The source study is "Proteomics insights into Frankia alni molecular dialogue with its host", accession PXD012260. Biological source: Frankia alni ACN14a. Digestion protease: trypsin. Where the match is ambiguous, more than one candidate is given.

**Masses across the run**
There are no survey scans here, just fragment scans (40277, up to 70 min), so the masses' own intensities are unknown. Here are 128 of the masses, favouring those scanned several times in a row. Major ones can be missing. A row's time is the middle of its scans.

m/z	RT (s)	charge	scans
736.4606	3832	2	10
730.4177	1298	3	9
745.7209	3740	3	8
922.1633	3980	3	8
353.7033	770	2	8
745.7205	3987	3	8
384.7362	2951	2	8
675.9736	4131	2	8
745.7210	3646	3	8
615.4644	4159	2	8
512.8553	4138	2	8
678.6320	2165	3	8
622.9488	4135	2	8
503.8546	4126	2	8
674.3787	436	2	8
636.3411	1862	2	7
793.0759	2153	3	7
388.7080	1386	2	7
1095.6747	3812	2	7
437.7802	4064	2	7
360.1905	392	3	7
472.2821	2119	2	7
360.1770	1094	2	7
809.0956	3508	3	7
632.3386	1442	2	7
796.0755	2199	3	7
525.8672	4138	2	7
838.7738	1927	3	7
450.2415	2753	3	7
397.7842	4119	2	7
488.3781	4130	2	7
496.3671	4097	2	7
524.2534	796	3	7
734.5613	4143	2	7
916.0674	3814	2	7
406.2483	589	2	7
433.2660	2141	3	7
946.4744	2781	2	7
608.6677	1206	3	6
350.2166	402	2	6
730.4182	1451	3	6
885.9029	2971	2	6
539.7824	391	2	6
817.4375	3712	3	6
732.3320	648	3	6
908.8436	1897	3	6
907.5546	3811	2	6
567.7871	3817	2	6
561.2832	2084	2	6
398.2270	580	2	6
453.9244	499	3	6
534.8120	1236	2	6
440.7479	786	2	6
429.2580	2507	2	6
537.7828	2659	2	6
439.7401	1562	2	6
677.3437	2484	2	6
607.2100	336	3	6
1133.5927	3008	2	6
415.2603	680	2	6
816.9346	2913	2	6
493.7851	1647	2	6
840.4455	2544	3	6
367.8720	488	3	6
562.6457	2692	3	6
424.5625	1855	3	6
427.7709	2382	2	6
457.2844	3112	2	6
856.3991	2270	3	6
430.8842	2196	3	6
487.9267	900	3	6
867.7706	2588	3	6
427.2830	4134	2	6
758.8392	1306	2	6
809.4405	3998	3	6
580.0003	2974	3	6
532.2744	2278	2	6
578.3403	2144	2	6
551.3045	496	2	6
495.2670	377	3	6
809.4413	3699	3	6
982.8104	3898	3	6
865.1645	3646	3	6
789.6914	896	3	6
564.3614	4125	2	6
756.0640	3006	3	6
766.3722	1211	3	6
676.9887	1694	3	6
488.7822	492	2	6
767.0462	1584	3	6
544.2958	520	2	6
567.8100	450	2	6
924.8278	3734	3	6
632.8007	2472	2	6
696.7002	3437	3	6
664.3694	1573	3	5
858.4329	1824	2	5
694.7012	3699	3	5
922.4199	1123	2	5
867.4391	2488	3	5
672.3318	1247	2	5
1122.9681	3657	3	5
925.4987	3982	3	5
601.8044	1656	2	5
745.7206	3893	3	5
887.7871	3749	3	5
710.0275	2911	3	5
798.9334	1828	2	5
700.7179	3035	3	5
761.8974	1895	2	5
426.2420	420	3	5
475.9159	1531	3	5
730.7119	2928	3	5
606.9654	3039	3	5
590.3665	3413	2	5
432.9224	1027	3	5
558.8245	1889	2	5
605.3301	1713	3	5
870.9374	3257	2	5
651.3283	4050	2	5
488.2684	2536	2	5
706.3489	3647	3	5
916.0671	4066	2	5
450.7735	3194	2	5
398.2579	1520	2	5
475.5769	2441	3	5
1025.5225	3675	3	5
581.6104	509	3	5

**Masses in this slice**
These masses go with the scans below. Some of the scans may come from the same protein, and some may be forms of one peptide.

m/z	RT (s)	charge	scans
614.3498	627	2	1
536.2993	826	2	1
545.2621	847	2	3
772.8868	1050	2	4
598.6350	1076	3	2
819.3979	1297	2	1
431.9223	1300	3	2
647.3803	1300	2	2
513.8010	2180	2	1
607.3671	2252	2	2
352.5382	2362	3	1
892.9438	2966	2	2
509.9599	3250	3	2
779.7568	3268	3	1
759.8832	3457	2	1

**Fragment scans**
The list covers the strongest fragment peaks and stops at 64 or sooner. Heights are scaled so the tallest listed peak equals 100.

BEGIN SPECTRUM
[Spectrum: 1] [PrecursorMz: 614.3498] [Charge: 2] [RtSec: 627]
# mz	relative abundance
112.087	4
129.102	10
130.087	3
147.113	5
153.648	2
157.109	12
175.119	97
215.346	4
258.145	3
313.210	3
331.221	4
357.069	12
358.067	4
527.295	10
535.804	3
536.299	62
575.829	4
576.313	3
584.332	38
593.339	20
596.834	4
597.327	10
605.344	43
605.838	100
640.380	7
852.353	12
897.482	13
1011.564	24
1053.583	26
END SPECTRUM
Interpretation: RALAVEQERR
Confidence: very likely
Fragment matches:
m/z 112.087: imm R-NH3
m/z 157.109: y1-H2O
m/z 175.119: y1
m/z 313.210: y2-H2O
m/z 331.221: y2
m/z 527.295: b9++
m/z 536.299: y9++
m/z 605.344: precursor-H2O++
m/z 605.838: precursor-NH3++
m/z 640.380: b6
m/z 897.482: b8
m/z 1053.583: b9

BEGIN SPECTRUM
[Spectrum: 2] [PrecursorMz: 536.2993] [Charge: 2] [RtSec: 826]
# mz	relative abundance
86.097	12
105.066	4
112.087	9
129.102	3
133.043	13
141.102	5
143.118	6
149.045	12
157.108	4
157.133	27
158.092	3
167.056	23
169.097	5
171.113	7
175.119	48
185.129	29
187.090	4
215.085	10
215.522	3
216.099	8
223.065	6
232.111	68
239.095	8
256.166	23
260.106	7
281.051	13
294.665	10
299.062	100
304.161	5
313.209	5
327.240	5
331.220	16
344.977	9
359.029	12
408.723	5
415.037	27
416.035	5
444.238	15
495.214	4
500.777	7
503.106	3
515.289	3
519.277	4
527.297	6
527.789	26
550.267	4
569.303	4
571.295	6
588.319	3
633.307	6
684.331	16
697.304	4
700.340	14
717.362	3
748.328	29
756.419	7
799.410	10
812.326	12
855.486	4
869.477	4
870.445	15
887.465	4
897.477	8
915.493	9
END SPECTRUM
Compared with scan 1, the neutral mass is about 156.10 Da lighter. Shared peaks include that scan's y1 and y2. Moved by the same mass: that scan's b9 to 897.477 (b8 here).
Interpretation: ALAVEQERR
Confidence: near certain
Fragment matches:
m/z 86.097: imm L/I
m/z 112.087: imm R-NH3
m/z 157.108: y1-H2O
m/z 157.133: a2
m/z 158.092: y1-NH3
m/z 175.119: y1
m/z 185.129: b2
m/z 256.166: b3
m/z 294.665: y4++
m/z 313.209: y2-H2O
m/z 331.220: y2
m/z 408.723: y6++
m/z 444.238: y7++
m/z 500.777: y8++
m/z 527.297: precursor-H2O++
m/z 527.789: precursor-NH3++
m/z 571.295: y4-NH3
m/z 588.319: y4
m/z 700.340: y5-NH3
m/z 717.362: y5
m/z 799.410: y6-NH3
m/z 869.477: a8
m/z 870.445: y7-NH3
m/z 887.465: y7
m/z 897.477: b8

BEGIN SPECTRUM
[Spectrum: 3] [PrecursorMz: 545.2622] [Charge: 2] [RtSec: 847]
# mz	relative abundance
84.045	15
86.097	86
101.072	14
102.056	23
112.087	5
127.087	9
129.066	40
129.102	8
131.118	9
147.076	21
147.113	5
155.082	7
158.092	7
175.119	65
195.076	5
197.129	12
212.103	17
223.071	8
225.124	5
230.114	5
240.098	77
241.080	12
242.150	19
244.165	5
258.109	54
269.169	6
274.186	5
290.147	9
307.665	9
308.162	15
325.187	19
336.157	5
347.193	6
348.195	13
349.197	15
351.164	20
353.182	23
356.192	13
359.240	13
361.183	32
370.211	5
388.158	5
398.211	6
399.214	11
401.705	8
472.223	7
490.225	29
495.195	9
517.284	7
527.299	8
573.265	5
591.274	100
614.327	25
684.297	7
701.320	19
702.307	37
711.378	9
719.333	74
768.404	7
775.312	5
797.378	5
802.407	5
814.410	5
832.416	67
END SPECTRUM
Interpretation: EQIQTEADR
Confidence: near certain
Fragment matches:
m/z 84.045: imm E-H2O
m/z 86.097: imm L/I
m/z 101.072: imm Q
m/z 102.056: a1
m/z 112.087: imm R-NH3
m/z 158.092: y1-NH3
m/z 175.119: y1
m/z 230.114: a2
m/z 240.098: b2-H2O
m/z 241.080: b2-NH3
m/z 242.150: internal QI
m/z 258.109: b2
m/z 290.147: y2
m/z 351.164: y6-H2O++
m/z 353.182: b3-H2O
m/z 361.183: y3
m/z 370.211: internal QIQ
m/z 490.225: y4
m/z 573.265: y5-H2O
m/z 591.274: y5
m/z 701.320: y6-H2O
m/z 702.307: y6-NH3
m/z 719.333: y6
m/z 814.410: y7-H2O
m/z 832.416: y7

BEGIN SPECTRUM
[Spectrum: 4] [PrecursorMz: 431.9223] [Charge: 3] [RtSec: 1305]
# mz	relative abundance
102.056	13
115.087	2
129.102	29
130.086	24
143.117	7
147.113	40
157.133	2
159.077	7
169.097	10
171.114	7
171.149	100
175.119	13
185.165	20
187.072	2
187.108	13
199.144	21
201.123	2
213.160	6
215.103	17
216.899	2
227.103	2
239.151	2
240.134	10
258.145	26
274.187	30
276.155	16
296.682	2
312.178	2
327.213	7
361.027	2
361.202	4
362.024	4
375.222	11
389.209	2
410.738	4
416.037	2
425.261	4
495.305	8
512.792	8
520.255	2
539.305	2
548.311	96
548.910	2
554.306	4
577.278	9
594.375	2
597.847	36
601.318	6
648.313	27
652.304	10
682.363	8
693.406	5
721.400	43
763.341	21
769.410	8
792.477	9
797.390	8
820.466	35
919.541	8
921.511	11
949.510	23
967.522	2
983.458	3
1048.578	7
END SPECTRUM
Interpretation: VVAVRPAPEVEK
Confidence: near certain
Fragment matches:
m/z 102.056: imm E
m/z 129.102: y1-H2O
m/z 130.086: y1-NH3
m/z 143.117: internal VA-CO
m/z 147.113: y1
m/z 169.097: internal PA
m/z 171.114: internal VA
m/z 171.149: a2
m/z 199.144: b2
m/z 227.103: internal PE
m/z 258.145: y2-H2O
m/z 276.155: y2
m/z 327.213: internal AVR
m/z 375.222: y3
m/z 512.792: y9++
m/z 539.305: y10-H2O++
m/z 548.311: y10++
m/z 597.847: y11++
m/z 601.318: y5
m/z 769.410: y7
m/z 919.541: b9
Probably co-isolated: LVTGEDGAELHR (3+), giving y1 175.119, b2 213.160, y2 312.178, y3 425.261, y4 554.306, y6 682.363, y7 797.390, y9 983.458

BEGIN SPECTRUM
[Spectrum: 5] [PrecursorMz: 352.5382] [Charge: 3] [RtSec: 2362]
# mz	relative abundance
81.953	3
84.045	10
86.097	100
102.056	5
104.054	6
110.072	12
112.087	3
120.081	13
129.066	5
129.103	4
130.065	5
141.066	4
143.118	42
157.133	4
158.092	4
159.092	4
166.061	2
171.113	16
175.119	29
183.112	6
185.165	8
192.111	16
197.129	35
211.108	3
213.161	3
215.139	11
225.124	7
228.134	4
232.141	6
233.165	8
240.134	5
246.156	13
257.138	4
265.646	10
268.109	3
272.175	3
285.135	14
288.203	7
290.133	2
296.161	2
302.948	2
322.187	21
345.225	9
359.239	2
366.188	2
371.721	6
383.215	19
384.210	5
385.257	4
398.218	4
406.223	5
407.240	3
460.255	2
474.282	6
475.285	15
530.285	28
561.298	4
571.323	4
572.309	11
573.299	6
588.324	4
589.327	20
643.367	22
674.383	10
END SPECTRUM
Interpretation: ELAVLFHAR
Confidence: near certain
Fragment matches:
m/z 84.045: imm E-H2O
m/z 86.097: imm L/I
m/z 102.056: a1
m/z 110.072: imm H
m/z 112.087: imm R-NH3
m/z 120.081: imm F
m/z 143.118: internal AV-CO
m/z 158.092: y1-NH3
m/z 171.113: internal AV
m/z 175.119: y1
m/z 185.165: internal VL-CO
m/z 192.111: y3++
m/z 213.161: internal VL
m/z 215.139: a2
m/z 225.124: b2-H2O
m/z 246.156: y2
m/z 257.138: internal FH-CO
m/z 265.646: y4++
m/z 285.135: internal FH
m/z 296.161: b3-H2O
m/z 322.187: y5++
m/z 366.188: y3-NH3
m/z 371.721: y6++
m/z 383.215: y3
m/z 398.218: internal LFH
m/z 407.240: y7++
m/z 530.285: y4
m/z 643.367: y5
Probably co-isolated: VFHLTDLGR (3+), giving y2 232.141, y3 345.225, y4 460.255, y5 561.298, y6 674.383

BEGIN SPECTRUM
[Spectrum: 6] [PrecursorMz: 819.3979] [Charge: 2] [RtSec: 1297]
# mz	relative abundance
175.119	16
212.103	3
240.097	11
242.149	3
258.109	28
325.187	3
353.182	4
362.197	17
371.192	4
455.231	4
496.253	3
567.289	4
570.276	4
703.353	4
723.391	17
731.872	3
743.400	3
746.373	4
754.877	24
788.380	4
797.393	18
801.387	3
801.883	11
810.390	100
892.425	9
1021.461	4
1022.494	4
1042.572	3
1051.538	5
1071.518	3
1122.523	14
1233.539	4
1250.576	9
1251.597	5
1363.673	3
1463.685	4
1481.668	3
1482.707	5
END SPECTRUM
Interpretation: EQIQTEADRATYGR
Confidence: near certain
Fragment matches:
m/z 175.119: y1
m/z 240.097: b2-H2O
m/z 242.149: internal QI
m/z 258.109: b2
m/z 353.182: b3-H2O
m/z 371.192: b3
m/z 455.231: y8++
m/z 496.253: y4
m/z 567.289: y5
m/z 570.276: y10++
m/z 723.391: y6
m/z 754.877: y13++
m/z 810.390: precursor-H2O++
m/z 892.425: y8-NH3
m/z 1071.518: b9
m/z 1122.523: y10-NH3
m/z 1250.576: y11-NH3
m/z 1363.673: y12-NH3
m/z 1463.685: b13

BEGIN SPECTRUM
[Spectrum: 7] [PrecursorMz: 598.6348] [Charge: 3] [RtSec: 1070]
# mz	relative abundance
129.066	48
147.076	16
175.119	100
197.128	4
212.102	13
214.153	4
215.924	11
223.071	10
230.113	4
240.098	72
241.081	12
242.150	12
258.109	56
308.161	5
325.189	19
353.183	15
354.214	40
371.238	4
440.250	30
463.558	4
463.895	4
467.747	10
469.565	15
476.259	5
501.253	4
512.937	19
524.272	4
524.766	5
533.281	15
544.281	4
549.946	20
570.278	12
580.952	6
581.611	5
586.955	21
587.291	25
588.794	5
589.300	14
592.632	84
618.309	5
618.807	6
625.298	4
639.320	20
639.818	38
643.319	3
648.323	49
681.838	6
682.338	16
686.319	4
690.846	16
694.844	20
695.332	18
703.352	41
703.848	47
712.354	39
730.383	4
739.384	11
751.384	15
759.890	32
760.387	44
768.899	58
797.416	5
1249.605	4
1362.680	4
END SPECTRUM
Relative to scan 6, this peptide measures about 156.10 Da heavier. The peaks in common include scan 6's b2 and y1. Shifted by that mass, divided by the ion's charge: that scan's y8++ to 533.281 (y9++ here), y10++ to 648.323 (y11++ here).
Interpretation: EQIQTEADRATYGRR
Confidence: very likely
Fragment matches:
m/z 175.119: y1
m/z 214.153: internal QI-CO
m/z 230.113: a2
m/z 240.098: b2-H2O
m/z 241.081: b2-NH3
m/z 242.150: internal QI
m/z 258.109: b2
m/z 353.183: b3-H2O
m/z 440.250: y7++
m/z 512.937: y13+++
m/z 524.272: y9-H2O++
m/z 524.766: y9-NH3++
m/z 533.281: y9++
m/z 588.794: y10-H2O++
m/z 592.632: precursor-H2O+++
m/z 639.320: y11-H2O++
m/z 639.818: y11-NH3++
m/z 648.323: y11++
m/z 703.352: y12-H2O++
m/z 703.848: y12-NH3++
m/z 712.354: y12++
m/z 759.890: y13-H2O++
m/z 760.387: y13-NH3++
m/z 768.899: y13++

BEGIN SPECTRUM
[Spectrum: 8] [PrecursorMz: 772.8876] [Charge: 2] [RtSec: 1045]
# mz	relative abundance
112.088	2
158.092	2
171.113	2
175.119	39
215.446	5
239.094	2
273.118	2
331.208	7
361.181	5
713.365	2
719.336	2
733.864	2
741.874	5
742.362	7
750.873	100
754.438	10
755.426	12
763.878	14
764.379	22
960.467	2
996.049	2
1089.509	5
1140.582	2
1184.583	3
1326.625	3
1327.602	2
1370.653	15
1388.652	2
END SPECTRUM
Against scan 3, this peptide measures about 455.25 Da heavier. Recurring here: that scan's y1, y3 and y6. Shifted by that mass: scan 3's b2 to 713.365 (b6 here).
Interpretation: TPTREQIQTEADR
Confidence: near certain
Fragment matches:
m/z 112.088: imm R-NH3
m/z 158.092: y1-NH3
m/z 171.113: a2
m/z 175.119: y1
m/z 273.118: y2-NH3
m/z 361.181: y3
m/z 713.365: b6
m/z 719.336: y6
m/z 763.878: precursor-H2O++
m/z 764.379: precursor-NH3++
m/z 960.467: y8
m/z 1089.509: y9
m/z 1184.583: b10
m/z 1370.653: b12

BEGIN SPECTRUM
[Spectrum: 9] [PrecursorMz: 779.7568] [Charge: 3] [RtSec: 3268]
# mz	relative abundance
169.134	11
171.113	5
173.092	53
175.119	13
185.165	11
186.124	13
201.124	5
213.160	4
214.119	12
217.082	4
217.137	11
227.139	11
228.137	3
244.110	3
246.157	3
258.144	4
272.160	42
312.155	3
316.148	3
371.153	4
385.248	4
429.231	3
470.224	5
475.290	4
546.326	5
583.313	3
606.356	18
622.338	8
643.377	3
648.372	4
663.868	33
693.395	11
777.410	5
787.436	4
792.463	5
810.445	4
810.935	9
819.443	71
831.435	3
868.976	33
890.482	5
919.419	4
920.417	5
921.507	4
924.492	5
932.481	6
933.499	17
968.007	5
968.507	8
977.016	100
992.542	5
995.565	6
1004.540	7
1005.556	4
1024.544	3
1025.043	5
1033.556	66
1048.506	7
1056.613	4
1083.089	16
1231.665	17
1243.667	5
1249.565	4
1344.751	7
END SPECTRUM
Interpretation: TAVISEVPVDDRELAVLFHAR
Confidence: near certain
Fragment matches:
m/z 171.113: internal AV
m/z 173.092: b2
m/z 175.119: y1
m/z 185.165: internal VI-CO
m/z 201.124: internal IS
m/z 213.160: internal VI
m/z 217.082: internal SE
m/z 246.157: y2
m/z 272.160: b3
m/z 312.155: internal PVD
m/z 316.148: internal SEV
m/z 385.248: b4
m/z 583.313: b6-H2O
m/z 606.356: y10++
m/z 663.868: y11++
m/z 810.445: y14-H2O++
m/z 810.935: y14-NH3++
m/z 819.443: y14++
m/z 868.976: y15++
m/z 924.492: y16-H2O++
m/z 933.499: y16++
m/z 968.007: y17-H2O++
m/z 968.507: y17-NH3++
m/z 977.016: y17++
m/z 1024.544: y18-H2O++
m/z 1025.043: y18-NH3++
m/z 1033.556: y18++
m/z 1083.089: y19++
Probably co-isolated: NVIGGLNLEATLTSR (2+), giving b2 214.119, y6 648.372, y7 777.410, y9 1004.540, y12 1231.665, y13 1344.751

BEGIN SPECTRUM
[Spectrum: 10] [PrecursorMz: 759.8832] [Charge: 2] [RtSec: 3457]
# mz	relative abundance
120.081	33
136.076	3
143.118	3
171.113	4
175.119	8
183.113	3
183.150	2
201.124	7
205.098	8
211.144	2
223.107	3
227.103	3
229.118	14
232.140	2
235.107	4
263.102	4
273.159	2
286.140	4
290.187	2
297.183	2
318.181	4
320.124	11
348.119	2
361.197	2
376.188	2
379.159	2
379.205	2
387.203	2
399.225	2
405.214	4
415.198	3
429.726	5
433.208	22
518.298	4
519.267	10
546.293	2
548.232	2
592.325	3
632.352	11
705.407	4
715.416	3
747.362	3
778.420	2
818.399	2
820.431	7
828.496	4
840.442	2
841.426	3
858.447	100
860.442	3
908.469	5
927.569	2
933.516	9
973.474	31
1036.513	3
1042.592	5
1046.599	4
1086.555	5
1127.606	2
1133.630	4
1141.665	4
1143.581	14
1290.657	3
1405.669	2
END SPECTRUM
Interpretation: LDFGIDPELGTWR
Confidence: near certain
Fragment matches:
m/z 120.081: imm F
m/z 143.118: internal GI-CO
m/z 171.113: internal GI
m/z 175.119: y1
m/z 201.124: a2
m/z 205.098: internal FG
m/z 227.103: internal PE
m/z 229.118: b2
m/z 235.107: internal DF-CO
m/z 263.102: internal DF
m/z 286.140: internal GID
m/z 318.181: internal FGI
m/z 320.124: internal DFG
m/z 361.197: y2
m/z 376.188: b3
m/z 405.214: a4
m/z 415.198: b4-H2O
m/z 429.726: y7++
m/z 433.208: b4
m/z 518.298: a5
m/z 519.267: y4
m/z 546.293: b5
m/z 632.352: y5
m/z 840.442: y7-H2O
m/z 841.426: y7-NH3
m/z 858.447: y7
m/z 973.474: y8
m/z 1086.555: y9
m/z 1143.581: y10
m/z 1290.657: y11
m/z 1405.669: y12

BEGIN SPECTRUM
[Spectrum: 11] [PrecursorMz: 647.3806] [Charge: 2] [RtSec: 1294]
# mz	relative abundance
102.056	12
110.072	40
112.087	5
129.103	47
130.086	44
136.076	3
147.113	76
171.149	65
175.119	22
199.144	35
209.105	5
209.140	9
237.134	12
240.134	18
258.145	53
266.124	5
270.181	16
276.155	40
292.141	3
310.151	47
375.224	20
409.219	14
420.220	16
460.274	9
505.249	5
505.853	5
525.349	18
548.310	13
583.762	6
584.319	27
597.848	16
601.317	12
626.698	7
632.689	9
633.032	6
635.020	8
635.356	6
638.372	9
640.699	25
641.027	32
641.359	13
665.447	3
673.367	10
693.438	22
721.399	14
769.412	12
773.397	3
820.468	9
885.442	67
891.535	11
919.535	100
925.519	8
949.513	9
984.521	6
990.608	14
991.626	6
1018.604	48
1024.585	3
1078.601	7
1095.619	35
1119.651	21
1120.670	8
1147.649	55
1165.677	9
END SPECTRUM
Same neutral mass as scan 4, in a different charge state and at about the same time. The peaks in common include that scan's b9, y1, y2, y3, y5, y7, y10++ and y11++.
Interpretation: VVAVRPAPEVEK
Confidence: near certain
Fragment matches:
m/z 102.056: imm E
m/z 112.087: imm R-NH3
m/z 129.103: y1-H2O
m/z 130.086: y1-NH3
m/z 147.113: y1
m/z 171.149: a2
m/z 199.144: b2
m/z 258.145: y2-H2O
m/z 270.181: b3
m/z 276.155: y2
m/z 375.224: y3
m/z 460.274: b9++
m/z 525.349: b5
m/z 548.310: y10++
m/z 597.848: y11++
m/z 601.317: y5
m/z 638.372: precursor-H2O++
m/z 665.447: a7
m/z 693.438: b7
m/z 769.412: y7
m/z 891.535: a9
m/z 919.535: b9
m/z 925.519: y8
m/z 990.608: a10
m/z 1018.604: b10
m/z 1024.585: y9
m/z 1078.601: y10-NH3
m/z 1095.619: y10
m/z 1119.651: a11
m/z 1147.649: b11
Probably co-isolated: TAHVPDAAAVGER (2+), giving y1 175.119, b3 310.151, b4 409.219, y7 673.367, y9 885.442

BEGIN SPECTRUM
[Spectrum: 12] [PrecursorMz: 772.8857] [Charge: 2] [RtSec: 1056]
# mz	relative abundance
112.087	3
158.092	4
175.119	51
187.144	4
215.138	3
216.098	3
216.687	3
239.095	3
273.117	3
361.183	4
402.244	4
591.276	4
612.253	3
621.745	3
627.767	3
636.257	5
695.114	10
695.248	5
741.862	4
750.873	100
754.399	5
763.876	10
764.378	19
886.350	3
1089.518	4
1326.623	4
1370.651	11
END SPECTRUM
The same precursor as scan 8 and at about the same time. Recurring here: that scan's b12, y1, y3 and y9.
Interpretation: TPTREQIQTEADR
Confidence: very likely
Fragment matches:
m/z 112.087: imm R-NH3
m/z 158.092: y1-NH3
m/z 175.119: y1
m/z 273.117: y2-NH3
m/z 361.183: y3
m/z 591.276: y5
m/z 763.876: precursor-H2O++
m/z 764.378: precursor-NH3++
m/z 1089.518: y9
m/z 1370.651: b12

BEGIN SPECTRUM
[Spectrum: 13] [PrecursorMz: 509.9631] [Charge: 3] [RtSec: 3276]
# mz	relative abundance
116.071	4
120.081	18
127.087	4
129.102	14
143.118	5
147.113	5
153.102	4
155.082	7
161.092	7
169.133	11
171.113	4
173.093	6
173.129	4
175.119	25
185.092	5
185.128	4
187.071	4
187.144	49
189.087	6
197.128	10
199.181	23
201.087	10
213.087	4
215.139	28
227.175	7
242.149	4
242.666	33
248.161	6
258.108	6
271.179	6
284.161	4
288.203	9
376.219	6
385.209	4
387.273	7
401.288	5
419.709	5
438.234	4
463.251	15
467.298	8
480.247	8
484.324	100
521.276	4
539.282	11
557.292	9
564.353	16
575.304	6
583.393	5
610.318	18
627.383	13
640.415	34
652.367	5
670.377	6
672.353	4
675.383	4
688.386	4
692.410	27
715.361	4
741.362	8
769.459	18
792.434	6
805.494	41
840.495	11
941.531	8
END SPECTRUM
Interpretation: TSLTTALAEGVPVIR
Confidence: near certain
Fragment matches:
m/z 161.092: a2
m/z 175.119: y1
m/z 189.087: b2
m/z 242.666: y4++
m/z 258.108: internal AEG
m/z 271.179: y2-NH3
m/z 284.161: b3-H2O
m/z 288.203: y2
m/z 385.209: b4-H2O
m/z 387.273: y3
m/z 467.298: y4-NH3
m/z 484.324: y4
m/z 557.292: b6-H2O
m/z 575.304: b6
m/z 583.393: y5
m/z 640.415: y6
m/z 670.377: b7-H2O
m/z 688.386: b7
m/z 769.459: y7
m/z 840.495: y8

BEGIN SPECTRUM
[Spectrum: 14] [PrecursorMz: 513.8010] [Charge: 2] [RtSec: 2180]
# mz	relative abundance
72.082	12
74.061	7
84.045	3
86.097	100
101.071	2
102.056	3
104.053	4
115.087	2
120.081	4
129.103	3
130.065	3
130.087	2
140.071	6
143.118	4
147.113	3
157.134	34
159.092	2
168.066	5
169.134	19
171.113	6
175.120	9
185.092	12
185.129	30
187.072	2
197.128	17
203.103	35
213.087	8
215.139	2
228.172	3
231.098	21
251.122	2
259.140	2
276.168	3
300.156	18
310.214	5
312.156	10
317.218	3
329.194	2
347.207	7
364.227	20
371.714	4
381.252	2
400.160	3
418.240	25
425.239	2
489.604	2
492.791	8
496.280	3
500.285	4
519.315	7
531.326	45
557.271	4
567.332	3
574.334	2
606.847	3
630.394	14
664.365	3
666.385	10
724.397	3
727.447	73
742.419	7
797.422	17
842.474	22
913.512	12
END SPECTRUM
Interpretation: IADPVLAATR
Confidence: near certain
Fragment matches:
m/z 72.082: imm V
m/z 74.061: imm T
m/z 86.097: imm L/I
m/z 157.134: a2
m/z 169.134: internal PV-CO
m/z 175.120: y1
m/z 185.092: internal DP-CO
m/z 185.129: b2
m/z 187.072: internal AD
m/z 197.128: internal PV
m/z 213.087: internal DP
m/z 259.140: y2-NH3
m/z 276.168: y2
m/z 300.156: b3
m/z 310.214: internal PVL
m/z 312.156: internal DPV
m/z 329.194: y3-H2O
m/z 347.207: y3
m/z 364.227: y7++
m/z 381.252: internal PVLA
m/z 418.240: y4
m/z 425.239: internal DPVL
m/z 496.280: b5
m/z 531.326: y5
m/z 630.394: y6
m/z 727.447: y7
m/z 842.474: y8
m/z 913.512: y9
Probably co-isolated: TEMFTTGIK (2+), giving y1 147.113, b2 231.098, y3 317.218, y5 519.315, y6 666.385, y7 797.422

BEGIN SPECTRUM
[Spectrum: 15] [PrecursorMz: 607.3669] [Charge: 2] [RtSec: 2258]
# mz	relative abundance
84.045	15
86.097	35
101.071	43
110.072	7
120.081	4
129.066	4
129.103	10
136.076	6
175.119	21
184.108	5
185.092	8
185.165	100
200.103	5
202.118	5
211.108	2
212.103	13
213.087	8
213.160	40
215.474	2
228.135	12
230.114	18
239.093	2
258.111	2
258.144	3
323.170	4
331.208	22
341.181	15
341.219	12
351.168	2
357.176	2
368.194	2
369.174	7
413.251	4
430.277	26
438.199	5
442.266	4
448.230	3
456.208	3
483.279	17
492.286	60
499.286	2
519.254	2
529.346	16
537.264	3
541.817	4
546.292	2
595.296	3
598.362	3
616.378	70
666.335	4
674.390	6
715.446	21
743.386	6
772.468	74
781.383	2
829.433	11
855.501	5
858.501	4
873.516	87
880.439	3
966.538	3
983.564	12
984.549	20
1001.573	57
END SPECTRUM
Interpretation: LVQTGVSVVGVR
Confidence: near certain
Fragment matches:
m/z 84.045: imm Q-NH3
m/z 86.097: imm L/I
m/z 101.071: imm Q
m/z 175.119: y1
m/z 185.165: a2
m/z 202.118: internal QT-CO
m/z 212.103: internal QT-H2O
m/z 213.160: b2
m/z 228.135: internal VQ
m/z 230.114: internal QT
m/z 258.144: internal TGV
m/z 331.208: y3
m/z 341.219: b3
m/z 413.251: y4-NH3
m/z 430.277: y4
m/z 442.266: b4
m/z 492.286: y10-H2O++
m/z 499.286: b5
m/z 529.346: y5
m/z 541.817: y11-H2O++
m/z 598.362: b6
m/z 616.378: y6
m/z 715.446: y7
m/z 772.468: y8
m/z 855.501: y9-H2O
m/z 873.516: y9
m/z 983.564: y10-H2O
m/z 984.549: y10-NH3
m/z 1001.573: y10

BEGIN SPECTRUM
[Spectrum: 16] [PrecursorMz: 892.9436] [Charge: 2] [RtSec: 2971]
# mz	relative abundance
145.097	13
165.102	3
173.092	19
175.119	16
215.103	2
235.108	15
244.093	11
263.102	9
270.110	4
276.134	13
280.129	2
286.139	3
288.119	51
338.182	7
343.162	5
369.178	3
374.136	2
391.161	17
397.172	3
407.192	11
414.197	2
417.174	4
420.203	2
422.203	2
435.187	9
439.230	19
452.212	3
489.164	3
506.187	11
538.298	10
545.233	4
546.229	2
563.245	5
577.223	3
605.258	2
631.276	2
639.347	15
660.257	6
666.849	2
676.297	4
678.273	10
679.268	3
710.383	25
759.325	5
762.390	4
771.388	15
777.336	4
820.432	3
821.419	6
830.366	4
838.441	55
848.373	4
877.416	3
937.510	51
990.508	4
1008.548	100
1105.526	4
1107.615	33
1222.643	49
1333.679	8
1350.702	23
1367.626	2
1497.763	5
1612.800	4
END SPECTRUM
Interpretation: TADFQDVAVQATVTYR
Confidence: near certain
Fragment matches:
m/z 145.097: a2
m/z 173.092: b2
m/z 175.119: y1
m/z 215.103: internal DV
m/z 235.108: internal DF-CO
m/z 244.093: internal QD
m/z 263.102: internal DF
m/z 270.110: b3-H2O
m/z 276.134: internal FQ
m/z 286.139: internal DVA
m/z 288.119: b3
m/z 338.182: y2
m/z 343.162: internal QDV
m/z 391.161: internal DFQ
m/z 407.192: a4
m/z 414.197: internal QDVA
m/z 417.174: b4-H2O
m/z 422.203: y3-NH3
m/z 435.187: b4
m/z 439.230: y3
m/z 506.187: internal DFQD
m/z 538.298: y4
m/z 545.233: b5-H2O
m/z 563.245: b5
m/z 639.347: y5
m/z 660.257: b6-H2O
m/z 666.849: y12-H2O++
m/z 678.273: b6
m/z 710.383: y6
m/z 759.325: b7-H2O
m/z 777.336: b7
m/z 820.432: y7-H2O
m/z 821.419: y7-NH3
m/z 830.366: b8-H2O
m/z 838.441: y7
m/z 848.373: b8
m/z 937.510: y8
m/z 1008.548: y9
m/z 1107.615: y10
m/z 1222.643: y11
m/z 1333.679: y12-NH3
m/z 1350.702: y12
m/z 1497.763: y13
m/z 1612.800: y14

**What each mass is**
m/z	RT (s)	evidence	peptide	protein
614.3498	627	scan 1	RALAVEQERR	Band 7 domain-containing protein (Q0RTB4)
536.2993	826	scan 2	ALAVEQERR	Band 7 domain-containing protein (Q0RTB4)
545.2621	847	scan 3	EQIQTEADR	Band 7 domain-containing protein (Q0RTB4)
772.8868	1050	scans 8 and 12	TPTREQIQTEADR	Band 7 domain-containing protein (Q0RTB4)
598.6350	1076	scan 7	EQIQTEADRATYGRR	Band 7 domain-containing protein (Q0RTB4)
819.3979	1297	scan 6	EQIQTEADRATYGR	Band 7 domain-containing protein (Q0RTB4)
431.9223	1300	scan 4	VVAVRPAPEVEK	Band 7 domain-containing protein (Q0RTB4)
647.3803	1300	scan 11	VVAVRPAPEVEK	Band 7 domain-containing protein (Q0RTB4)
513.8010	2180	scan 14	IADPVLAATR	Band 7 domain-containing protein (Q0RTB4)
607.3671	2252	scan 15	LVQTGVSVVGVR	Band 7 domain-containing protein (Q0RTB4)
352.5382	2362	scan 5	ELAVLFHAR	Band 7 domain-containing protein (Q0RTB4)
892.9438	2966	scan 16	TADFQDVAVQATVTYR	Band 7 domain-containing protein (Q0RTB4)
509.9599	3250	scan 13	TSLTTALAEGVPVIR	Band 7 domain-containing protein (Q0RTB4)
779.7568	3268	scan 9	TAVISEVPVDDRELAVLFHAR	Band 7 domain-containing protein (Q0RTB4)
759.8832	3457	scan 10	LDFGIDPELGTWR	Band 7 domain-containing protein (Q0RTB4)

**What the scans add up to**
- Scans 1, 2, 3, 4, 5, 6, 7, 8, 9, 10, 11, 12, 13, 14, 15 and 16: 14 peptides of Band 7 domain-containing protein (FRAAL0512, Q0RTB4). These scans cover residues 44-103, 129-143, 156-179 and 183-210 of its 346 residues.